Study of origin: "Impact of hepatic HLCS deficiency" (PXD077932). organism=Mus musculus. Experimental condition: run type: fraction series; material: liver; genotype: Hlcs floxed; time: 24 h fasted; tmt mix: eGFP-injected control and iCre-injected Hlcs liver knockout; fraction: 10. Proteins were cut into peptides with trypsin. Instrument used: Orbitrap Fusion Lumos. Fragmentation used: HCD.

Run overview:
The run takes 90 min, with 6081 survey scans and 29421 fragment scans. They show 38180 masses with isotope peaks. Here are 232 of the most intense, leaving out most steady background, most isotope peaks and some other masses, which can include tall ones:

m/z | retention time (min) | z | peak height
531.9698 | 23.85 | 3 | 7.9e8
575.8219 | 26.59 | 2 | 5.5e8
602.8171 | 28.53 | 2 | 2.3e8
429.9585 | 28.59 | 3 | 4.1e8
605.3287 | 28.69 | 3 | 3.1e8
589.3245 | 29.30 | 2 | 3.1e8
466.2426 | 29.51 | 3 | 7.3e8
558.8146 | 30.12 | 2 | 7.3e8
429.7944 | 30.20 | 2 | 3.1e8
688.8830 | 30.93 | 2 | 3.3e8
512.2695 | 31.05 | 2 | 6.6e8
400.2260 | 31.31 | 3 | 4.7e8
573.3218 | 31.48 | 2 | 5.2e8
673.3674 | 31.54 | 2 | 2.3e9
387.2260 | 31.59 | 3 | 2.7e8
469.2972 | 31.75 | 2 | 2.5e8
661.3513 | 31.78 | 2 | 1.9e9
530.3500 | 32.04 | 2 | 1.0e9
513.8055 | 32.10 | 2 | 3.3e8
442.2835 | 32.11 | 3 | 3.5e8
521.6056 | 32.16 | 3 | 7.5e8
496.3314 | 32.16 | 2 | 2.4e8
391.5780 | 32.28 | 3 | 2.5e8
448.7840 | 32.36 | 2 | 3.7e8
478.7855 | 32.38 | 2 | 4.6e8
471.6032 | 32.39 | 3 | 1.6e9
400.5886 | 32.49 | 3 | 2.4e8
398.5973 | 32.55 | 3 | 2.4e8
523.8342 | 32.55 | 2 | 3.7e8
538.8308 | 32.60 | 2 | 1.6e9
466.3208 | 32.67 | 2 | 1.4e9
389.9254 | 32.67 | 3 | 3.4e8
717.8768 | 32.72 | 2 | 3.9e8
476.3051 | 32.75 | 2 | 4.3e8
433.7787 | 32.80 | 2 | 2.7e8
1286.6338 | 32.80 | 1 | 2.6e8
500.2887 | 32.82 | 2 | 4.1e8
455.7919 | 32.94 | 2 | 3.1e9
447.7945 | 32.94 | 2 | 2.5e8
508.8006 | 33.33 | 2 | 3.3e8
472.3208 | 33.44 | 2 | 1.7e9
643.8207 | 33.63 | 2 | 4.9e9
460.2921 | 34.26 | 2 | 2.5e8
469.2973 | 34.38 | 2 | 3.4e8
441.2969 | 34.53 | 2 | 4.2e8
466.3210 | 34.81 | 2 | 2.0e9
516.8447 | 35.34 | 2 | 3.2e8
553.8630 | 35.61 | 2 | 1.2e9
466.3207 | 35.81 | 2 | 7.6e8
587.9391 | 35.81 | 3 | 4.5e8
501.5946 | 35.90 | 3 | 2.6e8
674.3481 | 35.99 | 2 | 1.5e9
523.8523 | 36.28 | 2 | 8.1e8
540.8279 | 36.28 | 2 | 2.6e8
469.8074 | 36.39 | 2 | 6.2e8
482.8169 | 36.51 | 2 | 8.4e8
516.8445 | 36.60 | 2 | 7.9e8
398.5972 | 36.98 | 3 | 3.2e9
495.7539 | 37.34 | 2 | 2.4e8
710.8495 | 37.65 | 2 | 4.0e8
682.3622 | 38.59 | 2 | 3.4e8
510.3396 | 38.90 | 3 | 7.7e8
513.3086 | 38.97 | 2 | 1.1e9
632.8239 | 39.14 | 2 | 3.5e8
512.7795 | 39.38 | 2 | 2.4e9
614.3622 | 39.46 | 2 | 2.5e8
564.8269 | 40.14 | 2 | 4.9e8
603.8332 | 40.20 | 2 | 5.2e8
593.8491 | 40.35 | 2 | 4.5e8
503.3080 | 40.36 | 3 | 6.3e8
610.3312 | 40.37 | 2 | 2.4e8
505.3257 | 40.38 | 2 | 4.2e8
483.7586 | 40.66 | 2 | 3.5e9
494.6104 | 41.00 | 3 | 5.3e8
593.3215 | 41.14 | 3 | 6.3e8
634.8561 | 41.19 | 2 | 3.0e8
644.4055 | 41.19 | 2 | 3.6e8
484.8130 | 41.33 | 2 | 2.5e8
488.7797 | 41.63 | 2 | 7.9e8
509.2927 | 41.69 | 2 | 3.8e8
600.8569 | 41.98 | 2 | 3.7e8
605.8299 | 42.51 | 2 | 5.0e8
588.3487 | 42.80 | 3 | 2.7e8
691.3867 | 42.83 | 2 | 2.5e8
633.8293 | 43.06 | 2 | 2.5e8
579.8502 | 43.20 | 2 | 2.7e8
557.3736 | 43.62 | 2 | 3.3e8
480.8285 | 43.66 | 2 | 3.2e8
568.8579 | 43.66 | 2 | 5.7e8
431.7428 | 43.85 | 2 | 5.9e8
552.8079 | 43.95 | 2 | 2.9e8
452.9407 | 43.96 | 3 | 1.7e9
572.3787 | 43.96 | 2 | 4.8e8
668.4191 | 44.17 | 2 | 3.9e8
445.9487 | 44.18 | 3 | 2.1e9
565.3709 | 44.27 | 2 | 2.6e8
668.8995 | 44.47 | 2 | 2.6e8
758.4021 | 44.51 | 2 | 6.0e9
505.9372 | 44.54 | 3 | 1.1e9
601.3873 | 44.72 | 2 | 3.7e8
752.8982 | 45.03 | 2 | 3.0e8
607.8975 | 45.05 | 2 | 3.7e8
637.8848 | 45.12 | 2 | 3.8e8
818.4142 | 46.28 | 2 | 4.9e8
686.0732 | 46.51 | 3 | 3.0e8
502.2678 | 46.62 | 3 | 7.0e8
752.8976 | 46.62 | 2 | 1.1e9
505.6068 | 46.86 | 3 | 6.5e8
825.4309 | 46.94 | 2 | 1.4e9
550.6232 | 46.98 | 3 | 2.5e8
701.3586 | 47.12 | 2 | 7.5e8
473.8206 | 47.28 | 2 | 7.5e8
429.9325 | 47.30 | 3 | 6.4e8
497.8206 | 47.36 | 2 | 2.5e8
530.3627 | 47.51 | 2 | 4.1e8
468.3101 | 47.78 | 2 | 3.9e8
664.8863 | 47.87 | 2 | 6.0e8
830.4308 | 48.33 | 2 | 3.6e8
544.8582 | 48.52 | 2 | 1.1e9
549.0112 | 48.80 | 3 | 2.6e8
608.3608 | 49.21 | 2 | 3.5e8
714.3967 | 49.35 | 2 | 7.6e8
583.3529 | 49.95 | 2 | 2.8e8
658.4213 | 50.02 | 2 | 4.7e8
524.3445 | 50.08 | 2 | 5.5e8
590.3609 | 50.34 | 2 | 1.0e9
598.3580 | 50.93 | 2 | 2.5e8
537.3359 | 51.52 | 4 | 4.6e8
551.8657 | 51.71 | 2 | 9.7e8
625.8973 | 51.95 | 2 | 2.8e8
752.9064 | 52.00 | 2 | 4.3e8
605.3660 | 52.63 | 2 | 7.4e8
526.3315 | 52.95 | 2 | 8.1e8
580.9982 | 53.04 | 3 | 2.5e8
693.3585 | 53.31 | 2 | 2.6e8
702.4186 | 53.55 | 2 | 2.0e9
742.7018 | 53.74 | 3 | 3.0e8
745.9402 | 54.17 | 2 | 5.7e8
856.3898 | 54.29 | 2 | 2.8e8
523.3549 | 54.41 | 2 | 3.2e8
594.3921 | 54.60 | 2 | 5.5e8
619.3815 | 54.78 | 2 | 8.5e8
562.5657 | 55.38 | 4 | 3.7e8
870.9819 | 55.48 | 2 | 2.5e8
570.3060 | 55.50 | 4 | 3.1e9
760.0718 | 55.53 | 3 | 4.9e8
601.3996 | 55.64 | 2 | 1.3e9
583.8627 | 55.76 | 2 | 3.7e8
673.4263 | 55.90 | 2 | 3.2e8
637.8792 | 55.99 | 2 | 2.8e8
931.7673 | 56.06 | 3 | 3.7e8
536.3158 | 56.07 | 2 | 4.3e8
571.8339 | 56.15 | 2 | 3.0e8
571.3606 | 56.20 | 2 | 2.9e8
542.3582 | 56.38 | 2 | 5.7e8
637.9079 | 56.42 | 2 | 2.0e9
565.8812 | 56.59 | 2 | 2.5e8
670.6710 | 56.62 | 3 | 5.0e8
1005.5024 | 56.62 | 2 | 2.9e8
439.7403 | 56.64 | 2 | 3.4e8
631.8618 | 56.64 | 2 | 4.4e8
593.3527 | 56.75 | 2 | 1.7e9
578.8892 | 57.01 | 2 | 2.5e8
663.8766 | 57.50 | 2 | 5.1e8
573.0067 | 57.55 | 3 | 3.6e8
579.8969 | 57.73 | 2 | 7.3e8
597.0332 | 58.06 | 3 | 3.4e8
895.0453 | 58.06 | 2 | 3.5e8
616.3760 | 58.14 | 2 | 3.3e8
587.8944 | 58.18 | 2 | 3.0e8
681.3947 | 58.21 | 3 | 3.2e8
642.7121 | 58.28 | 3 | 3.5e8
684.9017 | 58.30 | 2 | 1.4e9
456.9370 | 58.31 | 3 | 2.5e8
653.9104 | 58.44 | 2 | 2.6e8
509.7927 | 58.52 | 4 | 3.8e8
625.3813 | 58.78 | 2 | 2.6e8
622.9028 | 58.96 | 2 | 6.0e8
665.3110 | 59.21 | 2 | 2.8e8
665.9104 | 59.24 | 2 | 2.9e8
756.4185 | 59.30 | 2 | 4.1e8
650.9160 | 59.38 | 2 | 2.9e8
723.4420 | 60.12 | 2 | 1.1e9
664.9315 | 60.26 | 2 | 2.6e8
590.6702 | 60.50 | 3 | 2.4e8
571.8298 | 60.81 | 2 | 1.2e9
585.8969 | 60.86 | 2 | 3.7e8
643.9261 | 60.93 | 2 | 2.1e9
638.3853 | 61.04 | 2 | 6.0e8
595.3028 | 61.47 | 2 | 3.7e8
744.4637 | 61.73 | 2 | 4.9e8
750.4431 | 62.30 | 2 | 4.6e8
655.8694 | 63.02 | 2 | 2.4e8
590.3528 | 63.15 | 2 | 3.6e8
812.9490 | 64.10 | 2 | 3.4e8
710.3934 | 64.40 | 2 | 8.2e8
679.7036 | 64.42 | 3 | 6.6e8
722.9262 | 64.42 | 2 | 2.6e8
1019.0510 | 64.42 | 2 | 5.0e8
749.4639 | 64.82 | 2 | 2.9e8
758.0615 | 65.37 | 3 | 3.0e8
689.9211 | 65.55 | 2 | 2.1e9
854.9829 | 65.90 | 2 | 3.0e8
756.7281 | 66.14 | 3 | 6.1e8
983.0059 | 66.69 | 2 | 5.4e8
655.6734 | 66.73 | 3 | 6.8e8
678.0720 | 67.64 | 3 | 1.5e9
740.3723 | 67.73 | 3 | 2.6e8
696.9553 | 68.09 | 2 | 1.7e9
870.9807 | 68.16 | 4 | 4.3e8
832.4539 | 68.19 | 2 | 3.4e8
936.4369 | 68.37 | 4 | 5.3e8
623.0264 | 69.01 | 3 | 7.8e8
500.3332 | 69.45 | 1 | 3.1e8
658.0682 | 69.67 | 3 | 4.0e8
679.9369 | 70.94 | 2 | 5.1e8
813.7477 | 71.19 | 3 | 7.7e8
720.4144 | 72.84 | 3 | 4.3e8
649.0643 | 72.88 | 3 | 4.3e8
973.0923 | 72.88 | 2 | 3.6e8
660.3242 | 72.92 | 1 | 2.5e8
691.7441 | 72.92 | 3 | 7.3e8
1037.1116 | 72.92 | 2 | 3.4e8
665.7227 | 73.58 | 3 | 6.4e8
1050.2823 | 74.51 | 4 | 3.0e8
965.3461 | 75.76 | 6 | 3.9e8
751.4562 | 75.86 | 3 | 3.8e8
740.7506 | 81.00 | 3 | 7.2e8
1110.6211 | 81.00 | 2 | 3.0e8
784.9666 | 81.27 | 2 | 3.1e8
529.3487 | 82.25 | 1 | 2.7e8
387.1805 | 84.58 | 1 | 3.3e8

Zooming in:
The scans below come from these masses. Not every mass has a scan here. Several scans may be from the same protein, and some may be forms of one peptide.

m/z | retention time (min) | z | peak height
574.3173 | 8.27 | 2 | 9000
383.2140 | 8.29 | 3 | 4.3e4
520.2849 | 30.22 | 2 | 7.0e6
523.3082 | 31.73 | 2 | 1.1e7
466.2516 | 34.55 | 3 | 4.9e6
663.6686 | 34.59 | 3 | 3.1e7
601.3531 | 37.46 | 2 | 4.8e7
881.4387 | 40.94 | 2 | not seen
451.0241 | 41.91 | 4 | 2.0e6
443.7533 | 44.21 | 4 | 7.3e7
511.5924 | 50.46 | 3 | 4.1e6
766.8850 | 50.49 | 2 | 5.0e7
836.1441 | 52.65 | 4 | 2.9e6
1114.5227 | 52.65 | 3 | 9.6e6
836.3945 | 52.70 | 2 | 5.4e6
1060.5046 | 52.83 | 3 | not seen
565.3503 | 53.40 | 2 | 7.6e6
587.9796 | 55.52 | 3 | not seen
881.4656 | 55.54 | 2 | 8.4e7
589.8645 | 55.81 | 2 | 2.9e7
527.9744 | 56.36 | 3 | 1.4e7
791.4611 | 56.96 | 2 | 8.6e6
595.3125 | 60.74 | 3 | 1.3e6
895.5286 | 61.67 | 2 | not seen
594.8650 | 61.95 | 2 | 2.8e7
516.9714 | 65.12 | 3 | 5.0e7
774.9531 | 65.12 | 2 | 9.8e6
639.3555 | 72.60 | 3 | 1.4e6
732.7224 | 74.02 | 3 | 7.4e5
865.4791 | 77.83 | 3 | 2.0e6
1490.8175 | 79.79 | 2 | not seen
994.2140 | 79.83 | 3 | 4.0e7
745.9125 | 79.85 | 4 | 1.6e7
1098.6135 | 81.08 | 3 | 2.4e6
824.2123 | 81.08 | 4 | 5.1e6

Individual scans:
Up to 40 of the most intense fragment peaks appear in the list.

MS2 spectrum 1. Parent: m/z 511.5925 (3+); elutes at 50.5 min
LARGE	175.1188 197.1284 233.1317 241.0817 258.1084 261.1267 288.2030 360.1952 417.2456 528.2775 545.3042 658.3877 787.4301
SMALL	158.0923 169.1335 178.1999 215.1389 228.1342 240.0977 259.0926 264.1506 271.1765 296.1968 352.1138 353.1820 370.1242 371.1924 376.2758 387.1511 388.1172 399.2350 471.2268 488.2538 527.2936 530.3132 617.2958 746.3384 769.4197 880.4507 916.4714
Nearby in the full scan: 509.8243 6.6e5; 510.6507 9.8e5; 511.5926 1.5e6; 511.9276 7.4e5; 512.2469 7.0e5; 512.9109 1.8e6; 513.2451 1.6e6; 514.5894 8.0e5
Fragment matches: y(1)-NH3 (158.09), y(1) (175.12), b(2)-CH4SO (197.13), int. VQ (228.13), a(2) (233.13), int. QE-H2O (240.10), int. EE-H2O (241.08), int. QE (258.11), int. EE (259.09), b(2) (261.13), y(4)-H2O²⁺ (264.15), y(2)-NH3 (271.18), y(2) (288.20), b(3)-CH4SO (296.20), int. ELQ-H2O (353.18), b(3) (360.20), int. ELQ (371.19), int. QEE (387.15), y(3)-H2O (399.24), y(3) (417.25), b(4)-NH3 (471.23), b(4) (488.25), y(4)-H2O (527.29), y(4)-NH3 (528.28), y(4) (545.30), b(5) (617.30), y(5) (658.39), b(6) (746.34), y(6)-H2O (769.42), y(6) (787.43), y(7) (916.47)
Match: M[Oxidation]LVQEEELQEIR
Confidence: 0.99
Source protein: NADPH-dependent 3-keto-steroid reductase Hsd3b5 (Hsd3b5, Q61694) (or a close relative)

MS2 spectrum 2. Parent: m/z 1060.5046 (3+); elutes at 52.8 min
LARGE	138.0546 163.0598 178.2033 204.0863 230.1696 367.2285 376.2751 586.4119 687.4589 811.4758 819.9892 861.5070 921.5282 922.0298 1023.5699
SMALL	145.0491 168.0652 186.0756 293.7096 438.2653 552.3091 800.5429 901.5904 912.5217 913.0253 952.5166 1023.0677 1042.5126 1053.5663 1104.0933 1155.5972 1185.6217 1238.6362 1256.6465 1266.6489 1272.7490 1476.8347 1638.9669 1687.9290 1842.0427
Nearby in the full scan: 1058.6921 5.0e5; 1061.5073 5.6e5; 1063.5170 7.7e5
Fragment matches: ox HexNAc fragment (138.05), ox HexNAc-2H2O (168.07), ox HexNAc-H2O (186.08), ox HexNAc (204.09), cleaved tag (230.17), y(3)²⁺ (293.71), b(1) (367.23), y(1) (376.28), b(2) (438.27), b(3) (552.31), y(3) (586.41), y(4) (687.46), y(5) (800.54), Y0²⁺ (819.99), y(6) (901.59), Y1²⁺ (921.53), Y1²⁺ iso1 (922.03), b(6) (952.52), Y2²⁺ (1023.07), Y2²⁺ iso1 (1023.57), b(7) (1053.57), Y3²⁺ (1104.09), y(9) (1272.75), Y0 (1638.97), Y1 (1842.04)
Match: [TMT6plex]-HAN[Glycan:HexNAc2Hex7]WTLTPLK[TMT6plex]
Confidence: 0.90
Source protein: Serum paraoxonase/arylesterase 1 (Pon1, P52430)

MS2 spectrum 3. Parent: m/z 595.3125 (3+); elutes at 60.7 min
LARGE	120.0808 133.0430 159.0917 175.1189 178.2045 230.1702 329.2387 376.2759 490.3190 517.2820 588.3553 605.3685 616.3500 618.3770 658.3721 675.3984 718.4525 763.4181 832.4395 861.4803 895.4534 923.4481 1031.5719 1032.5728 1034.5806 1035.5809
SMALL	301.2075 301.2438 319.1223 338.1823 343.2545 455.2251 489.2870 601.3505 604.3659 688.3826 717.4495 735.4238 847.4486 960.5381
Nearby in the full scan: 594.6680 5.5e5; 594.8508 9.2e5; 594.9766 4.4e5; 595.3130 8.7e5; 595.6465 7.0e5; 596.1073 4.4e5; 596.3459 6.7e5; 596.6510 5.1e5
Fragment matches: imm(F) (120.08), imm(C(cam)) (133.04), imm(W) (159.09), cleaved tag (230.17), b(1) (301.21), y(1) (376.28), a(3) (489.29), y(2) (490.32), b(3) (517.28), a(4) (588.36), y(3)-NH3 (601.35), b(4) (616.35), y(3) (618.38), y(4)-NH3 (658.37), y(4) (675.40), a(5) (735.42), b(5) (763.42), y(5) (861.48), a(6) (895.45), b(6) (923.45)
Match: [TMT6plex]-ASEVFC[Carbamidomethyl]WGQNK[TMT6plex]
Confidence: 0.99
Source protein: Probable E3 ubiquitin-protein ligase HERC4 (Herc4, Q6PAV2)

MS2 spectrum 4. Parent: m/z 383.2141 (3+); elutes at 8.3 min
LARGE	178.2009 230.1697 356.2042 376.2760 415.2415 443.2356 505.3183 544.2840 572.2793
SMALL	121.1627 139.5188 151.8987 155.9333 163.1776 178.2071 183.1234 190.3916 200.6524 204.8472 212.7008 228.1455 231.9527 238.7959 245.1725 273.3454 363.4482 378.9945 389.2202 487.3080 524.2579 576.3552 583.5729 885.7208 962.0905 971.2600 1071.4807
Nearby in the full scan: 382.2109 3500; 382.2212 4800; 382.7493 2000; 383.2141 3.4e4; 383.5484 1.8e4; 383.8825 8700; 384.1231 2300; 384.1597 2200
Fragment matches: b(2) (228.15), cleaved tag (230.17), b(3) (356.20), y(1) (376.28), a(4) (415.24), b(4) (443.24), y(2)-H2O (487.31), y(2) (505.32), a(5) (544.28), b(5) (572.28), y(3) (576.36)
Match: RAQSEAEK[TMT6plex]
Confidence: 0.99
Source protein: Moesin (Msn, P26041)

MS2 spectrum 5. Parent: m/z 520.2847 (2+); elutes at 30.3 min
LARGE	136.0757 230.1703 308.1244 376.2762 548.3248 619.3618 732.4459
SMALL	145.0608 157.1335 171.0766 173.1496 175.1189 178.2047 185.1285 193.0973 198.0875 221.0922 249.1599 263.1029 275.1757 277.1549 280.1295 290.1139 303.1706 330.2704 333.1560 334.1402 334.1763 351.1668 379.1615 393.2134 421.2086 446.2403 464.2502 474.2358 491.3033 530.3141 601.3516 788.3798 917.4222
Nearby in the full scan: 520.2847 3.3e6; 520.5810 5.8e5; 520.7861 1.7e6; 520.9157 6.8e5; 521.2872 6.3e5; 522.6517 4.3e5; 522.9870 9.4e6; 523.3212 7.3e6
Fragment matches: imm(Y) (136.08), b(2) (145.06), int. LA-CO (157.13), int. LA (185.13), int. GY-CO (193.10), int. GY (221.09), cleaved tag (230.17), int. YL-CO (249.16), int. YL (277.15), a(3) (280.13), b(3)-H2O (290.11), b(3) (308.12), int. GYL (334.18), y(1) (376.28), a(4) (393.21), b(4) (421.21), b(5)-H2O (474.24), y(2) (491.30), y(3)-H2O (530.31), y(3) (548.32), y(4)-H2O (601.35), y(4) (619.36), y(5) (732.45)
Match: SGYLAGDK[TMT6plex]
Confidence: 0.99
Source protein: Moesin (Msn, P26041)

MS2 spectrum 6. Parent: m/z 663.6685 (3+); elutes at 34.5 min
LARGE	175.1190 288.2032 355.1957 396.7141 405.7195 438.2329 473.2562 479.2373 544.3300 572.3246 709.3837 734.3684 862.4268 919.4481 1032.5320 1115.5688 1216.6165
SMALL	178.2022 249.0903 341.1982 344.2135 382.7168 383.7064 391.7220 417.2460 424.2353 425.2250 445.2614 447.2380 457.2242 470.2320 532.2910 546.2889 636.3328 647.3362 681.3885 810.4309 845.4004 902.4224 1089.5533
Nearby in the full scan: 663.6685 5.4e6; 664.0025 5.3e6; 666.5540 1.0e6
Fragment matches: y(1) (175.12), int. TM[Oxidation] (249.09), y(2) (288.20), b(1) (344.21), b(4)²⁺ (355.20), b(5)-H2O²⁺ (396.71), b(5)²⁺ (405.72), y(3) (417.25), a(2) (445.26), b(6)-H2O²⁺ (470.23), b(2) (473.26), b(6)²⁺ (479.24), a(3) (544.33), y(4) (546.29), b(3) (572.32), y(5) (647.34), a(4) (681.39), b(4) (709.38), y(6) (734.37), b(5) (810.43), y(7)-NH3 (845.40), y(7) (862.43), y(8)-NH3 (902.42), y(8) (919.45), y(9) (1032.53), y(10)-CH4SO (1115.57), y(11)-CH4SO (1216.62)
Match: [TMT6plex]-NEVHTM[Oxidation]LGQSTEEIR
Confidence: 0.99
Source protein: Apolipoprotein E (Apoe, P08226)

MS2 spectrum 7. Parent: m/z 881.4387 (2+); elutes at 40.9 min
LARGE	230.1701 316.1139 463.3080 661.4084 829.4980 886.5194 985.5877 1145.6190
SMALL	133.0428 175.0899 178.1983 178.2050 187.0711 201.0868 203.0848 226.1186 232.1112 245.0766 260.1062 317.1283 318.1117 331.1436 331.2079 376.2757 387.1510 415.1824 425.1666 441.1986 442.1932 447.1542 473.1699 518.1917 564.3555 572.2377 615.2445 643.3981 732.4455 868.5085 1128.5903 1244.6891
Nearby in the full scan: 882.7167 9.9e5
Fragment matches: imm(C(cam)) (133.04), a(2) (175.09), int. AD (187.07), int. EA (201.09), b(2) (203.08), int. GPA (226.12), cleaved tag (230.17), int. VC[Carbamidomethyl]-CO (232.11), int. DE (245.08), int. VC[Carbamidomethyl] (260.11), int. ADE (316.11), int. C[Carbamidomethyl]VG (317.13), b(3) (318.11), int. AVC[Carbamidomethyl] (331.14), y(1) (376.28), int. ADEA (387.15), int. DEAV (415.18), b(4) (447.15), y(2) (463.31), b(5) (518.19), y(3) (564.36), y(4)-H2O (643.40), y(4) (661.41), y(5) (732.45), y(6) (829.50), y(7)-H2O (868.51), y(7) (886.52), y(8) (985.59), y(9)-NH3 (1128.59), y(9) (1145.62), y(10) (1244.69)
Match: MADEAVC[Carbamidomethyl]VGPAPTSK[TMT6plex]
Confidence: 0.99
Source protein: Propionyl-CoA carboxylase alpha chain, mitochondrial (Pcca, Q91ZA3)

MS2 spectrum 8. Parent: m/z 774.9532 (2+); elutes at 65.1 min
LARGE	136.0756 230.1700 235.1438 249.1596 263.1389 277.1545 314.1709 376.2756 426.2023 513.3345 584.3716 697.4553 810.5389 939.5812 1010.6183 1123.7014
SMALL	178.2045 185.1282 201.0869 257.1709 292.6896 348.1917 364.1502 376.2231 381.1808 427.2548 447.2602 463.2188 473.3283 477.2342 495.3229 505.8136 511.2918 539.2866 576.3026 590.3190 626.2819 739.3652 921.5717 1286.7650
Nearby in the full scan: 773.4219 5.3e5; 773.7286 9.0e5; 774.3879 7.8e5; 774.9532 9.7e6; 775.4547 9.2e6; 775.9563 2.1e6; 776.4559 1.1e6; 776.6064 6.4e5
Fragment matches: imm(Y) (136.08), int. IA (185.13), int. AE (201.09), cleaved tag (230.17), a(2) (235.14), int. YI-CO (249.16), b(2) (263.14), int. YI (277.15), int. IAE (314.17), int. YIA (348.19), int. VYI (376.22), y(1) (376.28), b(3) (426.20), int. IAEL (427.25), int. VYIA (447.26), int. YIAE (477.23), y(2)-H2O (495.32), y(7)²⁺ (505.81), a(4) (511.29), y(2) (513.33), b(4) (539.29), y(3) (584.37), y(4) (697.46), b(6) (739.37), y(5) (810.54), y(6)-H2O (921.57), y(6) (939.58), y(7) (1010.62), y(8) (1123.70), y(9) (1286.77)
Match: YVYIAELLAHK[TMT6plex]
Confidence: 0.99
Source protein: Serum paraoxonase/arylesterase 1 (Pon1, P52430)

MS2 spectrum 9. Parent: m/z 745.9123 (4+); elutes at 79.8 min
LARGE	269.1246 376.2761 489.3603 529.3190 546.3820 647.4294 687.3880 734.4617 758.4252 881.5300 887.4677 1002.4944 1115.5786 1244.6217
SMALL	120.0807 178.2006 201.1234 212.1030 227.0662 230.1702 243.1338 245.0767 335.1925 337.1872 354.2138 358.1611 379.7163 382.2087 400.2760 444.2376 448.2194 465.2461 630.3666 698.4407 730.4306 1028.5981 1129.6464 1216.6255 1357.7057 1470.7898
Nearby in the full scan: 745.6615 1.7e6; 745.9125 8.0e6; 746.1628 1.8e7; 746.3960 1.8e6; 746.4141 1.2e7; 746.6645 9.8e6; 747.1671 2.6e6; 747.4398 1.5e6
Fragment matches: imm(F) (120.08), int. PN (212.10), int. ED-H2O (227.07), cleaved tag (230.17), int. IE (243.13), int. ED (245.08), int. PNG (269.12), int. EDL (358.16), y(1) (376.28), int. LPNG (382.21), b(2) (400.28), y(2) (489.36), b(3) (529.32), y(3) (546.38), b(4) (630.37), y(4) (647.43), b(5) (687.39), a(6) (730.43), y(5) (734.46), b(6) (758.43), y(6) (881.53), b(7) (887.47), b(8) (1002.49), y(7) (1028.60), b(9) (1115.58), y(8) (1129.65), a(10) (1216.63), b(10) (1244.62), b(11) (1357.71), b(12) (1470.79)
Match: [TMT6plex]-GIETGAEDLEILPNGLTFFSTGLK[TMT6plex]
Confidence: 0.99
Source protein: Serum paraoxonase/arylesterase 1 (Pon1, P52430)

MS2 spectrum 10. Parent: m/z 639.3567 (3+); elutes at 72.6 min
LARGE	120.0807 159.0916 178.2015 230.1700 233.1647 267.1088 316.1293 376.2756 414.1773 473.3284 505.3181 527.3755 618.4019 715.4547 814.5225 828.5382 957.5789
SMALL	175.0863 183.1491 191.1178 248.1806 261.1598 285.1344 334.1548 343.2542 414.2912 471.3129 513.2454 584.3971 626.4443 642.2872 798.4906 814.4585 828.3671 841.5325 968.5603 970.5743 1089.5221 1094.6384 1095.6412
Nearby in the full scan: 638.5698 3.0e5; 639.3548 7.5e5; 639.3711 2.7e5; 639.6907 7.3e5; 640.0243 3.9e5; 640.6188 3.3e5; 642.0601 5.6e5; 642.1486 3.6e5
Fragment matches: imm(F) (120.08), imm(W) (159.09), cleaved tag (230.17), a(2) (233.16), b(2) (261.16), int. HE (267.11), int. FH (285.13), int. WE (316.13), int. FW (334.15), y(1) (376.28), int. FHE (414.18), y(2) (505.32), int. EVFH (513.25), y(3) (618.40), y(4) (715.45), y(5) (828.54), y(6) (957.58), y(7) (1094.64), y(7) iso1 (1095.64)
Match: IFWEVFHELPLEK[TMT6plex]
Confidence: 0.99
Source protein: Probable E3 ubiquitin-protein ligase HERC4 (Herc4, Q6PAV2)

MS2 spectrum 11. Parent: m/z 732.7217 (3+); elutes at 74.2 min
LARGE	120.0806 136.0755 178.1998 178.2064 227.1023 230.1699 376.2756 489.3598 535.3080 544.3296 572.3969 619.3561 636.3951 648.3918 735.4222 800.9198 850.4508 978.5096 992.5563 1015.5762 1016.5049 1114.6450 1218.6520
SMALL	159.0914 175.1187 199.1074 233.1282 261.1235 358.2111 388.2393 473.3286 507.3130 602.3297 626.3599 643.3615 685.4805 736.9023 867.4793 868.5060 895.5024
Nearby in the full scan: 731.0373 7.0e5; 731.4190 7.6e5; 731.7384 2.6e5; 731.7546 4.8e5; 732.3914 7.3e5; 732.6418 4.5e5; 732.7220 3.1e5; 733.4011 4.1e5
Fragment matches: imm(F) (120.08), imm(Y) (136.08), y(1) (175.12), int. PE-CO (199.11), int. PE (227.10), cleaved tag (230.17), int. PY-CO (233.13), int. PY (261.12), y(3)-NH3 (358.21), b(2) (388.24), a(3) (507.31), b(3) (535.31), y(5)-NH3 (602.33), y(5) (619.36), b(4) (648.39), b(5) (735.42), b(6) (850.45), y(7) (895.50), b(7) (978.51), y(8) (992.56), y(10) (1218.65)
Match: [TMT6plex]-ASFLSDQPEPYLPFLSR
Confidence: 0.99
Source protein: DENN domain-containing protein 5A (Dennd5a, Q6PAL8) (or a close relative)

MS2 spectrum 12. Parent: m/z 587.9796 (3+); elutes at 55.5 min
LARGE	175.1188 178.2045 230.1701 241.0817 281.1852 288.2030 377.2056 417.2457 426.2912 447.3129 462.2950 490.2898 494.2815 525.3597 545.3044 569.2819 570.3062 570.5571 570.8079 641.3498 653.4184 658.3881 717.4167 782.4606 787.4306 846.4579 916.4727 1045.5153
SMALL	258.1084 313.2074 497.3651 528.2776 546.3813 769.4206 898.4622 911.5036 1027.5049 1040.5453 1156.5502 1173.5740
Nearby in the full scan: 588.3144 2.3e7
Compared with scan 1, the neutral mass is about 229.16 Da heavier. Shared peaks include that scan's y(1), y(2), y(3), y(4), y(5), y(6) and y(7). Moved by the same mass: that scan's b(2) to 490.29, b(4) to 717.42, b(5) to 846.46.
Fragment matches: y(1) (175.12), cleaved tag (230.17), int. QE (258.11), y(2) (288.20), b(1) (377.21), y(3) (417.25), b(2)-CH4SO (426.29), a(2) (462.30), b(2) (490.29), b(3)-CH4SO (525.36), y(4)-NH3 (528.28), y(4) (545.30), b(4)-CH4SO (653.42), y(5) (658.39), b(4) (717.42), y(6)-H2O (769.42), b(5)-CH4SO (782.46), y(6) (787.43), b(5) (846.46), y(7)-H2O (898.46), b(6)-CH4SO (911.50), y(7) (916.47), y(8)-H2O (1027.50), b(7)-CH4SO (1040.55), y(8) (1045.52), y(9)-NH3 (1156.55), y(9) (1173.57)
Match: [TMT6plex]-M[Oxidation]LVQEEELQEIR
Confidence: 0.99
Source protein: NADPH-dependent 3-keto-steroid reductase Hsd3b5 (Hsd3b5, Q61694) (or a close relative)

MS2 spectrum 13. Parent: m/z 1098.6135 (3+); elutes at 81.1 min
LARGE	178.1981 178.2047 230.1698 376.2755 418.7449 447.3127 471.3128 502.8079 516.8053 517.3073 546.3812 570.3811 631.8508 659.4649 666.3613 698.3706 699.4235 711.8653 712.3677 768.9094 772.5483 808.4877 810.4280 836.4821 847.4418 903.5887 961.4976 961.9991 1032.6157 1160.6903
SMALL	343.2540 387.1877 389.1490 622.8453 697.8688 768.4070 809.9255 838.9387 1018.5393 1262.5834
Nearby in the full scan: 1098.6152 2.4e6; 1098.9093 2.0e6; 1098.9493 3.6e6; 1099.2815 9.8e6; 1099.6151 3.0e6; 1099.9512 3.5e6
Fragment matches: cleaved tag (230.17), b(1) (343.25), y(1) (376.28), int. TGLD (387.19), int. QEM (389.15), b(5)²⁺ (418.74), y(2) (447.31), b(2) (471.31), b(7)²⁺ (516.81), b(7)²⁺ iso1 (517.31), y(3) (546.38), b(3) (570.38), b(9)-H2O²⁺ (622.85), b(9)²⁺ (631.85), y(4) (659.46), b(4) (699.42), b(10)²⁺ (711.87), b(10)²⁺ iso1 (712.37), b(11)²⁺ (768.41), b(11)²⁺ iso1 (768.91), y(5) (772.55), a(5) (808.49), b(12)-H2O²⁺ (809.93), b(12)-H2O²⁺ iso1 (810.43), b(5) (836.48), b(13)²⁺ (847.44), y(6) (903.59), b(15)²⁺ (961.50), y(8) (1160.69)
Match: [TMT6plex]-LQVEHPVTEC[Carbamidomethyl]ITGLDLVQEMILVAK[TMT6plex]
Confidence: 0.99
Source protein: Propionyl-CoA carboxylase alpha chain, mitochondrial (Pcca, Q91ZA3)

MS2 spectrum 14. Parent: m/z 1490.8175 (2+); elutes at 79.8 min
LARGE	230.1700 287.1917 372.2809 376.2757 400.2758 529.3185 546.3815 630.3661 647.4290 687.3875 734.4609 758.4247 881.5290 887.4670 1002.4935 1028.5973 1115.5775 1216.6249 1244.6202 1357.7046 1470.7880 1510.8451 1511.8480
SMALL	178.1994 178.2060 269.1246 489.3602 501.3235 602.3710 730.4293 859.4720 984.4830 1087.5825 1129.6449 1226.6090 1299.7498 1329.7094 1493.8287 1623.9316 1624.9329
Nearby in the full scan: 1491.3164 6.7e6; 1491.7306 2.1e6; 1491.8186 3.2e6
The same neutral mass as scan 9, in a different charge state and at about the same time. Shared peaks include scan 9's y(1), y(2), y(3), y(4), y(5), y(6), y(7) and y(8).
Fragment matches: cleaved tag (230.17), int. PNG (269.12), b(1) (287.19), a(2) (372.28), y(1) (376.28), b(2) (400.28), y(2) (489.36), a(3) (501.32), b(3) (529.32), y(3) (546.38), a(4) (602.37), b(4) (630.37), y(4) (647.43), b(5) (687.39), a(6) (730.43), y(5) (734.46), b(6) (758.42), a(7) (859.47), y(6) (881.53), b(7) (887.47), b(8)-H2O (984.48), b(8) (1002.49), y(7) (1028.60), a(9) (1087.58), b(9) (1115.58), y(8) (1129.64), a(10) (1216.62), b(10)-H2O (1226.61), b(10) (1244.62), y(10) (1299.75), a(11) (1329.71), b(11) (1357.70), b(12) (1470.79), y(12)-NH3 (1493.83), y(12) (1510.85), y(12) iso1 (1511.85), y(13) (1623.93), y(13) iso1 (1624.93)
Match: [TMT6plex]-GIETGAEDLEILPNGLTFFSTGLK[TMT6plex]
Confidence: 0.99
Source protein: Serum paraoxonase/arylesterase 1 (Pon1, P52430)

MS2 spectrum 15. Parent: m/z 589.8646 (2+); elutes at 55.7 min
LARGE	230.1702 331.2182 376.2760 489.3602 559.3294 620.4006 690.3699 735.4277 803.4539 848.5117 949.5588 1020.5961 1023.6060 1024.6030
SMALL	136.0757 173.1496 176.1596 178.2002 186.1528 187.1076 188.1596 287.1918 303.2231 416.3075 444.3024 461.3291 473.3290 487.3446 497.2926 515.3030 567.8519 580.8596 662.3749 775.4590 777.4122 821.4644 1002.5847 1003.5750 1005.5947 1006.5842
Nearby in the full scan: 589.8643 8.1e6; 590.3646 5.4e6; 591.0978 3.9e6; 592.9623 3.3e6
Fragment matches: nothing assigned
Match: no peptide assigned

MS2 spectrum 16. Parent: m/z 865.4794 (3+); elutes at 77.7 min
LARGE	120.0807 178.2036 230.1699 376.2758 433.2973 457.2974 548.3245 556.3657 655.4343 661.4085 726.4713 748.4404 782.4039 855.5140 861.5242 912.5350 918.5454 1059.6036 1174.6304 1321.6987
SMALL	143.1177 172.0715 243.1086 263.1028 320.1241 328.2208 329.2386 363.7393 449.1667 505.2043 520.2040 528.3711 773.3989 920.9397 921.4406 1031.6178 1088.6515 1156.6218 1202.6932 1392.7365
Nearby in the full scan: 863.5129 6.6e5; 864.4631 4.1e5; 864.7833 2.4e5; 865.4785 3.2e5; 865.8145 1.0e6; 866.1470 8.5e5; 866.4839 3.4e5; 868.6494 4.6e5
Fragment matches: imm(F) (120.08), int. NG (172.07), cleaved tag (230.17), int. ANG (243.11), int. FD (263.10), int. GFD (320.12), b(1) (329.24), y(1) (376.28), y(2) (433.30), int. EGFD (449.17), b(2) (457.30), a(3) (528.37), y(3) (548.32), b(3) (556.37), b(4) (655.43), y(4) (661.41), b(5) (726.47), y(5) (748.44), b(6) (855.51), y(6) (861.52), b(7) (912.54), y(7) (918.55), b(8) (1059.60), y(9) (1088.65), b(9)-H2O (1156.62), b(9) (1174.63), y(10) (1202.69), b(10) (1321.70), b(11) (1392.74)
Match: [TMT6plex]-VQVVAEGFDFANGIGISLDGK[TMT6plex]
Confidence: 0.99
Source protein: Serum paraoxonase/arylesterase 1 (Pon1, P52430)

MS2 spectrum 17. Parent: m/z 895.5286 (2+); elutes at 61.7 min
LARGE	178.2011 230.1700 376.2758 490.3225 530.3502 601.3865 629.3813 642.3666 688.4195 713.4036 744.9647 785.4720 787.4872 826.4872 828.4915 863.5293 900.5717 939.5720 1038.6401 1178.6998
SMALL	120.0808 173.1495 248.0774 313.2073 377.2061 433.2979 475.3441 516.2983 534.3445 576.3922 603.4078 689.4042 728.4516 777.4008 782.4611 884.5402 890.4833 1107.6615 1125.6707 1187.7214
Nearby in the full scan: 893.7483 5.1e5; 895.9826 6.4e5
Fragment matches: cleaved tag (230.17), y(1) (376.28), b(1) (377.21), y(2) (433.30), y(3) (530.35), y(4) (601.39), b(4)-CH4SO (642.37), y(5) (688.42), b(5)-CH4SO (713.40), b(5) (777.40), y(6) (787.49), b(6)-CH4SO (826.49), parent-CH4SO²⁺ (863.53), b(6) (890.48), y(7) (900.57), b(7)-CH4SO (939.57), b(8)-CH4SO (1038.64), b(9)-CH4SO (1125.67)
Match: [TMT6plex]-M[Oxidation]LSEALLVSAPGK[TMT6plex]
Confidence: 0.99
Source protein: Mevalonate kinase (Mvk, Q9R008)

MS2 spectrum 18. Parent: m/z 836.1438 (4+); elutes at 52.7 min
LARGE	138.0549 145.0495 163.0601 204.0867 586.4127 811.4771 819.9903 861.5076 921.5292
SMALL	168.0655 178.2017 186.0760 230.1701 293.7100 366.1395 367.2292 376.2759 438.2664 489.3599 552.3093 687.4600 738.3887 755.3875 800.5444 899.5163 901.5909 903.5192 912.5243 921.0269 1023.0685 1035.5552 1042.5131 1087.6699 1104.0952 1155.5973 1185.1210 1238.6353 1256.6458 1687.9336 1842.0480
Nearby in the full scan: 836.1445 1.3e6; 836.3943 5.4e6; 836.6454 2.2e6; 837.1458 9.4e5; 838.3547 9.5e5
Fragment matches: ox HexNAc fragment (138.05), ox HexNAc-2H2O (168.07), ox HexNAc-H2O (186.08), ox HexNAc (204.09), cleaved tag (230.17), y(3)²⁺ (293.71), ox HexHexNAc (366.14), b(1) (367.23), y(1) (376.28), b(2) (438.27), y(2) (489.36), b(3) (552.31), y(3) (586.41), y(4) (687.46), b(4) (738.39), y(5) (800.54), Y0²⁺ (819.99), y(6) (901.59), Y1²⁺ (921.53), Y2²⁺ (1023.07), b(7)-H2O (1035.56), y(7) (1087.67), Y3²⁺ (1104.10), Y4²⁺ (1185.12), Y1 (1842.05)
Match: [TMT6plex]-HAN[Glycan:HexNAc2Hex8]WTLTPLK[TMT6plex]
Confidence: 0.90
Source protein: Serum paraoxonase/arylesterase 1 (Pon1, P52430)

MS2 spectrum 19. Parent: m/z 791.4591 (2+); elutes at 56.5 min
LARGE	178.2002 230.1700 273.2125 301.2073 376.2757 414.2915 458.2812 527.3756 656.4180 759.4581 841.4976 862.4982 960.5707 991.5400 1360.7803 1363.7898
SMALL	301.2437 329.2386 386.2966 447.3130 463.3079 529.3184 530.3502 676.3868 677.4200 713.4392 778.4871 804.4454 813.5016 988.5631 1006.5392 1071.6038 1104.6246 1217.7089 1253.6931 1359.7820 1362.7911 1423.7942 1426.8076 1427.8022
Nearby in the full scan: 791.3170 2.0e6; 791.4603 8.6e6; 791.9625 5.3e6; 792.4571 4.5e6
Fragment matches: cleaved tag (230.17), a(1) (273.21), b(1) (301.21), y(1) (376.28), a(2) (386.30), b(2) (414.29), y(2) (447.31), b(3) (527.38), y(3)-CH4SO (530.35), b(4) (656.42), y(4)-CH4SO (677.42), b(5) (713.44), parent-CH4SO²⁺ (759.46), a(6) (813.50), b(6) (841.50), y(6)-CH4SO (862.50), a(7) (960.57), b(7) (988.56), y(7)-CH4SO (991.54), b(8)-CH4SO (1071.60), y(8)-CH4SO (1104.62), y(9)-CH4SO (1217.71)
Match: [TMT6plex]-ALIEGQFM[Oxidation]AK[TMT6plex]
Confidence: 0.99
Source protein: Xylulose kinase (Xylb, Q3TNA1)
Likely interfering peptide: [TMT6plex]-VEAFQTTISK[TMT6plex] (2+), giving b(2) (458.28), y(2) (463.31), b(3) (529.32), b(4) (676.39), y(5) (778.49), b(5) (804.45), b(7) (1006.54), y(9) (1253.69)

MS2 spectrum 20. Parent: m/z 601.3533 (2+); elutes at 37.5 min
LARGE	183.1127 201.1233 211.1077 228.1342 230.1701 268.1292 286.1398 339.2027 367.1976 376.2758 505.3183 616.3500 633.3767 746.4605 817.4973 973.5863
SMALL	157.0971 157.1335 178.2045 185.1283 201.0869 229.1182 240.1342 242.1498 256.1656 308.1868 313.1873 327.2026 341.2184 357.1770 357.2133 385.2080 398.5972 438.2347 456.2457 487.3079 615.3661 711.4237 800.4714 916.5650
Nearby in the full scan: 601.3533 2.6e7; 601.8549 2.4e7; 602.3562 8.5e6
Fragment matches: int. VG (157.10), int. AL-CO (157.13), int. AL (185.13), a(2) (201.12), b(2)-H2O (211.11), int. GVA (228.13), b(2) (229.12), cleaved tag (230.17), int. LQ (242.15), int. VGV (256.17), b(3)-H2O (268.13), b(3) (286.14), int. ALQ (313.19), int. VGVA (327.20), int. GVAL (341.22), a(4) (357.21), b(4)-H2O (367.20), y(1) (376.28), b(4) (385.21), b(5)-H2O (438.23), b(5) (456.25), y(2)-H2O (487.31), y(2) (505.32), y(3)-H2O (615.37), y(3)-NH3 (616.35), y(3) (633.38), y(4) (746.46), y(5)-NH3 (800.47), y(5) (817.50), y(6) (916.57), y(7) (973.59)
Match: EVGVALQEK[TMT6plex]
Confidence: 0.99
Source protein: Aldo-keto reductase family 1 member B1 (Akr1b1, P45376)

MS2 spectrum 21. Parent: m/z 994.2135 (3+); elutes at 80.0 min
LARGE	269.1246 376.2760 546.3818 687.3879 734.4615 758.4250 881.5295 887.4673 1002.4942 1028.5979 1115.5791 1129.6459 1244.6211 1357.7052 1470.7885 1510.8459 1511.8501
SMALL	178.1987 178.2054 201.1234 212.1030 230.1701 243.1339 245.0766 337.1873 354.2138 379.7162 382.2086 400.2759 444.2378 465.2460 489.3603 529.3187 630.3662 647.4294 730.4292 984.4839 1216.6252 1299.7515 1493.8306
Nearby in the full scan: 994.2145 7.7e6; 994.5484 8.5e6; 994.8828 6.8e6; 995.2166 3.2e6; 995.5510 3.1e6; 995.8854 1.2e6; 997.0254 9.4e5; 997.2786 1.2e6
Same neutral mass as scan 9, in a different charge state and at about the same time. The peaks in common include that scan's y(1), y(2), y(3), y(4), y(5), y(6), y(7) and y(8).
Fragment matches: int. PN (212.10), cleaved tag (230.17), int. IE (243.13), int. ED (245.08), int. PNG (269.12), y(1) (376.28), int. LPNG (382.21), b(2) (400.28), y(2) (489.36), b(3) (529.32), y(3) (546.38), b(4) (630.37), y(4) (647.43), b(5) (687.39), a(6) (730.43), y(5) (734.46), b(6) (758.43), y(6) (881.53), b(7) (887.47), b(8)-H2O (984.48), b(8) (1002.49), y(7) (1028.60), b(9) (1115.58), y(8) (1129.65), a(10) (1216.63), b(10) (1244.62), y(10) (1299.75), b(11) (1357.71), b(12) (1470.79), y(12)-NH3 (1493.83), y(12) (1510.85), y(12) iso1 (1511.85)
Match: [TMT6plex]-GIETGAEDLEILPNGLTFFSTGLK[TMT6plex]
Confidence: 0.99
Source protein: Serum paraoxonase/arylesterase 1 (Pon1, P52430)

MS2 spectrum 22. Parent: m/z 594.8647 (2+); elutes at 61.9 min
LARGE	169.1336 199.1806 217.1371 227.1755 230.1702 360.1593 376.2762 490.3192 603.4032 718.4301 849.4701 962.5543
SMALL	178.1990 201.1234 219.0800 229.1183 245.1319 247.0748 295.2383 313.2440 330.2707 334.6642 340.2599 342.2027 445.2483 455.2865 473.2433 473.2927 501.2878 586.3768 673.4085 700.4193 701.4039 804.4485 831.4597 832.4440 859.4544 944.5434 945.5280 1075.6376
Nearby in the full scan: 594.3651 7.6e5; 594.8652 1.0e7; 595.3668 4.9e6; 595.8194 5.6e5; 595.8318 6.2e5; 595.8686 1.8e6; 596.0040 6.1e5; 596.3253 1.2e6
Fragment matches: a(2) (199.18), int. DL-CO (201.12), int. LM-CO (217.14), int. MD-CO (219.08), b(2) (227.18), int. DL (229.12), cleaved tag (230.17), int. LM (245.13), int. MD (247.07), b(3) (340.26), int. LMD (360.16), y(1) (376.28), int. LLMD (473.24), y(2)-NH3 (473.29), y(2) (490.32), y(3)-NH3 (586.38), y(3) (603.40), y(4)-H2O (700.42), y(4)-NH3 (701.40), y(4) (718.43), y(5)-H2O (831.46), y(5)-NH3 (832.44), y(5) (849.47), y(6)-H2O (944.54), y(6)-NH3 (945.53), y(6) (962.55), y(7) (1075.64)
Match: ILLMDLNK[TMT6plex]
Confidence: 0.99
Source protein: Serum paraoxonase/arylesterase 1 (Pon1, P52430)

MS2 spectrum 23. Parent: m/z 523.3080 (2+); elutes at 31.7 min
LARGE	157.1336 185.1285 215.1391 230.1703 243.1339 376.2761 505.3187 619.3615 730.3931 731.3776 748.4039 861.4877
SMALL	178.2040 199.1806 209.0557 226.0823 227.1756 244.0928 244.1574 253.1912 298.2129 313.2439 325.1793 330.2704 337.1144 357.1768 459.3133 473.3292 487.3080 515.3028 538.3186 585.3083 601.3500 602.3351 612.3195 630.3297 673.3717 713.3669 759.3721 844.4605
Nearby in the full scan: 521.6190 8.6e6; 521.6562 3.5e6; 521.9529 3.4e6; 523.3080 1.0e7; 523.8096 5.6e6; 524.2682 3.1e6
Fragment matches: a(2) (157.13), b(2) (185.13), int. LL-CO (199.18), int. LE-CO (215.14), int. EN-H2O (226.08), int. LL (227.18), cleaved tag (230.17), int. LE (243.13), int. EN (244.09), b(3) (298.21), int. LEN (357.18), y(1) (376.28), y(2)-H2O (487.31), y(2) (505.32), y(3)-H2O (601.35), y(3)-NH3 (602.34), y(3) (619.36), y(4)-H2O (730.39), y(4)-NH3 (731.38), y(4) (748.40), y(5)-NH3 (844.46), y(5) (861.49)
Match: ALLENEK[TMT6plex]
Confidence: 0.99
Source protein: Moesin (Msn, P26041)

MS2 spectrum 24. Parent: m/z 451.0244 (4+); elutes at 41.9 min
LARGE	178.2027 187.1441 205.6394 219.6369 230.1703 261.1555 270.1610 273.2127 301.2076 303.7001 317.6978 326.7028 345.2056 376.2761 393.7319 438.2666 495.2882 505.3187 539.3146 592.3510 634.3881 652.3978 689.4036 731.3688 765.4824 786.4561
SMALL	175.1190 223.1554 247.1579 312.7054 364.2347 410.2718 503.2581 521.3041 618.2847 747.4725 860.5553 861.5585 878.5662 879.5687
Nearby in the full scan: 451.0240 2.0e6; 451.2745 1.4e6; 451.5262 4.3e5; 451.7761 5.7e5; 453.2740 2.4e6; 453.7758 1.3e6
Fragment matches: b(2)²⁺ (219.64), cleaved tag (230.17), b(3)-H2O²⁺ (261.16), b(3)²⁺ (270.16), a(1) (273.21), b(1) (301.21), b(4)-H2O²⁺ (317.70), b(4)²⁺ (326.70), y(4)²⁺ (345.21), int. ILH (364.23), y(1) (376.28), y(5)²⁺ (393.73), a(2) (410.27), b(2) (438.27), y(2) (505.32), b(3)-H2O (521.30), b(3) (539.31), y(3) (592.35), b(4)-H2O (634.39), b(4) (652.40), y(4) (689.40), b(5)-H2O (747.47), b(5) (765.48), y(5) (786.46), b(6)-H2O (860.56), b(6) (878.57), b(6) iso1 (879.57)
Match: [TMT6plex]-AHTLILHPPSEK[TMT6plex]
Confidence: 0.99
Source protein: Endoplasmic reticulum transmembrane helix translocase (Atp13a1, Q9EPE9)

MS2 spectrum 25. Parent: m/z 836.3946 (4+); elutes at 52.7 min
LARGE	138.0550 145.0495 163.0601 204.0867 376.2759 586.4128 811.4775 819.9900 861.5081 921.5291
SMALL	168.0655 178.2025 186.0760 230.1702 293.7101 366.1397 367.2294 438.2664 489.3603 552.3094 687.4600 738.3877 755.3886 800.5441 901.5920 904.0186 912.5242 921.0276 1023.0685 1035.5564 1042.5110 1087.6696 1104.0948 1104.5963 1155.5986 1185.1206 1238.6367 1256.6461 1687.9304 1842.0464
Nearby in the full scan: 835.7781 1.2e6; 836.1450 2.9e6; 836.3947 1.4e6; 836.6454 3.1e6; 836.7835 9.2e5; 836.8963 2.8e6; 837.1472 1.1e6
Fragment matches: ox HexNAc fragment (138.06), ox HexNAc-2H2O (168.07), ox HexNAc-H2O (186.08), ox HexNAc (204.09), cleaved tag (230.17), y(3)²⁺ (293.71), ox HexHexNAc (366.14), b(1) (367.23), y(1) (376.28), b(2) (438.27), y(2) (489.36), b(3) (552.31), y(3) (586.41), y(4) (687.46), b(4) (738.39), y(5) (800.54), Y0²⁺ (819.99), y(6) (901.59), Y1²⁺ (921.53), Y2²⁺ (1023.07), b(7)-H2O (1035.56), y(7) (1087.67), Y3²⁺ (1104.09), Y3²⁺ iso1 (1104.60), Y4²⁺ (1185.12), Y1 (1842.05)
Match: [TMT6plex]-HAN[Glycan:HexNAc2Hex8]WTLTPLK[TMT6plex] at M+1
Confidence: 0.90
Source protein: Serum paraoxonase/arylesterase 1 (Pon1, P52430)

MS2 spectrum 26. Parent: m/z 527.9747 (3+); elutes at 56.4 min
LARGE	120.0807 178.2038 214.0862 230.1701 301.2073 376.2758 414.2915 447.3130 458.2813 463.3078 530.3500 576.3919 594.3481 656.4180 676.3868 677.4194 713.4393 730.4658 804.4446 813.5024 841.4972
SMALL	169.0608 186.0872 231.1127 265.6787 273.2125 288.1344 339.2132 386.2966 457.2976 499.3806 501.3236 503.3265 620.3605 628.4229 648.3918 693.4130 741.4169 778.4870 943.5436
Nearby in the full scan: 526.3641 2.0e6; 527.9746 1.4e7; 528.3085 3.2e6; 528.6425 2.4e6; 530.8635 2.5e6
Same neutral mass as scan 19, at another charge and at about the same time. Recurring here: that scan's b(1), b(2), b(4), b(5), b(6), y(1) and y(2).
Fragment matches: imm(F) (120.08), int. GQ (186.09), cleaved tag (230.17), a(1) (273.21), b(1) (301.21), y(1) (376.28), a(2) (386.30), b(2) (414.29), y(2) (447.31), a(3) (499.38), y(3)-CH4SO (530.35), y(3) (594.35), a(4) (628.42), b(4) (656.42), y(4)-CH4SO (677.42), b(5) (713.44), y(4) (741.42), a(6) (813.50), b(6) (841.50)
Match: [TMT6plex]-ALIEGQFM[Oxidation]AK[TMT6plex]
Confidence: 0.99
Source protein: Xylulose kinase (Xylb, Q3TNA1)
Likely interfering peptide: [TMT6plex]-VEAFQTTISK[TMT6plex] (3+), giving b(2) (458.28), y(2) (463.31), y(3) (576.39), b(4) (676.39), y(5) (778.49), b(5) (804.44)

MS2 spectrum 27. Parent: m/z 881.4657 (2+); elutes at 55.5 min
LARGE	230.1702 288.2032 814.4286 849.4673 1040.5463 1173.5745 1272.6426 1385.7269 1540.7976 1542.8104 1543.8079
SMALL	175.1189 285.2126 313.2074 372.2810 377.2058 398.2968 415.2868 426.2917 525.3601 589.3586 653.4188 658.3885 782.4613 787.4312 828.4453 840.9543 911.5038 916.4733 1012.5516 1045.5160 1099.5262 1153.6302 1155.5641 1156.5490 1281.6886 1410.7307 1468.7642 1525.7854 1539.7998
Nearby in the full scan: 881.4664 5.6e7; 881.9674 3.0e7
The same neutral mass as scan 12, in a different charge state and at about the same time. The peaks in common include scan 12's b(1), y(1), y(2), y(5), y(6), y(7), y(8) and y(9).
Fragment matches: y(1) (175.12), cleaved tag (230.17), y(2) (288.20), b(1) (377.21), b(2)-CH4SO (426.29), b(3)-CH4SO (525.36), b(3) (589.36), b(4)-CH4SO (653.42), y(5) (658.39), b(5)-CH4SO (782.46), y(6) (787.43), b(5)-H2O (828.45), parent-CH4SO²⁺ (849.47), b(6)-CH4SO (911.50), y(7) (916.47), b(7)-CH4SO (1040.55), y(8) (1045.52), b(8)-CH4SO (1153.63), y(9)-H2O (1155.56), y(9)-NH3 (1156.55), y(9) (1173.57), y(10) (1272.64), b(9)-CH4SO (1281.69), y(11) (1385.73), b(10)-CH4SO (1410.73)
Match: [TMT6plex]-M[Oxidation]LVQEEELQEIR
Confidence: 0.99
Source protein: NADPH-dependent 3-keto-steroid reductase Hsd3b5 (Hsd3b5, Q61694) (or a close relative)

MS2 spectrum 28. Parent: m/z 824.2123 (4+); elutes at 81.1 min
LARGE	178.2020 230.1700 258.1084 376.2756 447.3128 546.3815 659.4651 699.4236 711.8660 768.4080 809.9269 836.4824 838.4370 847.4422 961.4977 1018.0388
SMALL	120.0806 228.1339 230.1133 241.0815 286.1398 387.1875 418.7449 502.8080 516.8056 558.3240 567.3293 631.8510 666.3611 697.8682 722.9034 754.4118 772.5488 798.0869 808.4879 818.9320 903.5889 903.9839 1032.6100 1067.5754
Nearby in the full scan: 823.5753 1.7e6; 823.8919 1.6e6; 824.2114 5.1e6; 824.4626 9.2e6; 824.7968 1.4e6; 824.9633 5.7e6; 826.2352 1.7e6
The same neutral mass as scan 13, at another charge and at about the same time. The peaks in common include scan 13's b(13)²⁺, b(15)²⁺, y(1), y(2), y(3), y(4), y(5) and y(6).
Fragment matches: int. QV (228.13), int. QE-CO (230.11), cleaved tag (230.17), int. QE (258.11), int. GLD (286.14), y(1) (376.28), int. TGLD (387.19), b(5)²⁺ (418.74), y(2) (447.31), b(7)²⁺ (516.81), y(3) (546.38), b(8)-H2O²⁺ (558.32), b(8)²⁺ (567.33), b(9)²⁺ (631.85), y(4) (659.47), b(4) (699.42), b(10)²⁺ (711.87), b(11)²⁺ (768.41), y(5) (772.55), a(5) (808.49), b(12)-H2O²⁺ (809.93), b(12)²⁺ (818.93), b(5) (836.48), b(13)-H2O²⁺ (838.44), b(13)²⁺ (847.44), y(6) (903.59), b(14)²⁺ (903.98), b(15)²⁺ (961.50), b(16)²⁺ (1018.04), b(7) (1032.61), b(17)²⁺ (1067.58)
Match: [TMT6plex]-LQVEHPVTEC[Carbamidomethyl]ITGLDLVQEMILVAK[TMT6plex]
Confidence: 0.99
Source protein: Propionyl-CoA carboxylase alpha chain, mitochondrial (Pcca, Q91ZA3)

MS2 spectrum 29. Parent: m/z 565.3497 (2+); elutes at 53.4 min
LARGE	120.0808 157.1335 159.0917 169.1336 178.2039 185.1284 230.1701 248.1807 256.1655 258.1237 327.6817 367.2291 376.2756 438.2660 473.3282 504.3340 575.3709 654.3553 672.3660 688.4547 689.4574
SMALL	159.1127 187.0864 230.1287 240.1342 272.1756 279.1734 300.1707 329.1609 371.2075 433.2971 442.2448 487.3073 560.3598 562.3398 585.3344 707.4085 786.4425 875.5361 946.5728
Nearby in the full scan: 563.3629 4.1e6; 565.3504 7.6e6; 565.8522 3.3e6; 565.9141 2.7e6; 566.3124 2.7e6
Fragment matches: a(2) (157.13), imm(W) (159.09), b(2) (185.13), int. AW-CO (230.13), cleaved tag (230.17), b(3) (256.17), int. AW (258.12), int. WL-CO (272.18), int. WL (300.17), int. AAW (329.16), int. AWL (371.21), y(1) (376.28), b(4) (442.24), y(2)-NH3 (487.31), y(2) (504.33), y(3) (575.37), y(4) (688.45)
Match: IAAWLAQK[TMT6plex]
Confidence: 0.99
Source protein: Cathepsin F (Ctsf, Q9R013)

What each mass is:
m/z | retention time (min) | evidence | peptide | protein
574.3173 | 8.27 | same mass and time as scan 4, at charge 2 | RAQSEAEK[TMT6plex] | Msn
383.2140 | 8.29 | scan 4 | RAQSEAEK[TMT6plex] | Msn
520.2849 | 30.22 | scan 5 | SGYLAGDK[TMT6plex] | Msn
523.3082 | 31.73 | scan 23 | ALLENEK[TMT6plex] | Msn
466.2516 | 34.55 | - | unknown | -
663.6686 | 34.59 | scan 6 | [TMT6plex]-NEVHTM[Oxidation]LGQSTEEIR | Apoe
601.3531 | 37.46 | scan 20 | EVGVALQEK[TMT6plex] | Akr1b1
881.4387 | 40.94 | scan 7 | MADEAVC[Carbamidomethyl]VGPAPTSK[TMT6plex] | Pcca
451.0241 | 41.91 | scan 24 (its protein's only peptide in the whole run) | [TMT6plex]-AHTLILHPPSEK[TMT6plex] | Atp13a1 (rests on one peptide)
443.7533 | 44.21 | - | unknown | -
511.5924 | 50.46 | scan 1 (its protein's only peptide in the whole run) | M[Oxidation]LVQEEELQEIR | Hsd3b5 (or a close relative) (rests on one peptide)
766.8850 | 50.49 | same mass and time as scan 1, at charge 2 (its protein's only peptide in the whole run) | M[Oxidation]LVQEEELQEIR | Hsd3b5 (or a close relative) (rests on one peptide)
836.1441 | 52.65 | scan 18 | [TMT6plex]-HAN[Glycan:HexNAc2Hex8]WTLTPLK[TMT6plex] | Pon1
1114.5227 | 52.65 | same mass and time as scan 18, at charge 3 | [TMT6plex]-HAN[Glycan:HexNAc2Hex8]WTLTPLK[TMT6plex] | Pon1
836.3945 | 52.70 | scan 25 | [TMT6plex]-HAN[Glycan:HexNAc2Hex8]WTLTPLK[TMT6plex] at M+1 | Pon1
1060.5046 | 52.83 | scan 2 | [TMT6plex]-HAN[Glycan:HexNAc2Hex7]WTLTPLK[TMT6plex] | Pon1
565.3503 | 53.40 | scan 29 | IAAWLAQK[TMT6plex] | Ctsf
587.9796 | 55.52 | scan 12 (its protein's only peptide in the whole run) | [TMT6plex]-M[Oxidation]LVQEEELQEIR | Hsd3b5 (or a close relative) (rests on one peptide)
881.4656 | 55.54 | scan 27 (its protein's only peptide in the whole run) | [TMT6plex]-M[Oxidation]LVQEEELQEIR | Hsd3b5 (or a close relative) (rests on one peptide)
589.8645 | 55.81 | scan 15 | unknown | -
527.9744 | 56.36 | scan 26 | [TMT6plex]-ALIEGQFM[Oxidation]AK[TMT6plex] | Xylb
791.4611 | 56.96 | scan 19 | [TMT6plex]-ALIEGQFM[Oxidation]AK[TMT6plex] | Xylb
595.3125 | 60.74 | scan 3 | [TMT6plex]-ASEVFC[Carbamidomethyl]WGQNK[TMT6plex] | Herc4
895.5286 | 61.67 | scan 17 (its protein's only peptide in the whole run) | [TMT6plex]-M[Oxidation]LSEALLVSAPGK[TMT6plex] | Mvk (rests on one peptide)
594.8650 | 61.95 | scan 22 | ILLMDLNK[TMT6plex] | Pon1
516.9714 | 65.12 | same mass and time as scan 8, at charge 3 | YVYIAELLAHK[TMT6plex] | Pon1
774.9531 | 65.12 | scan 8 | YVYIAELLAHK[TMT6plex] | Pon1
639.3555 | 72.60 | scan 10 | IFWEVFHELPLEK[TMT6plex] | Herc4
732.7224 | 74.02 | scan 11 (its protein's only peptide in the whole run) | [TMT6plex]-ASFLSDQPEPYLPFLSR | Dennd5a (or a close relative) (rests on one peptide)
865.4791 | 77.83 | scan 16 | [TMT6plex]-VQVVAEGFDFANGIGISLDGK[TMT6plex] | Pon1
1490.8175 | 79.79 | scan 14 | [TMT6plex]-GIETGAEDLEILPNGLTFFSTGLK[TMT6plex] | Pon1
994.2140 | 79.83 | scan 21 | [TMT6plex]-GIETGAEDLEILPNGLTFFSTGLK[TMT6plex] | Pon1
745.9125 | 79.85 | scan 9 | [TMT6plex]-GIETGAEDLEILPNGLTFFSTGLK[TMT6plex] | Pon1
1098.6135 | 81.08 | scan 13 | [TMT6plex]-LQVEHPVTEC[Carbamidomethyl]ITGLDLVQEMILVAK[TMT6plex] | Pcca
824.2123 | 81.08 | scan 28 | [TMT6plex]-LQVEHPVTEC[Carbamidomethyl]ITGLDLVQEMILVAK[TMT6plex] | Pcca

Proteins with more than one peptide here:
- Scans 2, 8, 9, 14, 16, 18, 21, 22 and 25: 5 peptides of Serum paraoxonase/arylesterase 1 (Pon1, P52430). These scans cover residues 47-70, 85-92, 213-244 and 251-260 of its 355 residues.
- Scans 3 and 10: 2 peptides of Probable E3 ubiquitin-protein ligase HERC4 (Herc4, Q6PAV2). These scans cover residues 155-165 and 971-983 of its 1057 residues.
- Scans 4, 5 and 23: 3 peptides of Moesin (Msn, P26041). These scans cover residues 144-151, 321-327 and 381-388 of its 577 residues.
- Scans 7, 13 and 28: 2 peptides of Propionyl-CoA carboxylase alpha chain, mitochondrial (Pcca, Q91ZA3). These scans cover residues 101-115 and 350-374 of its 724 residues.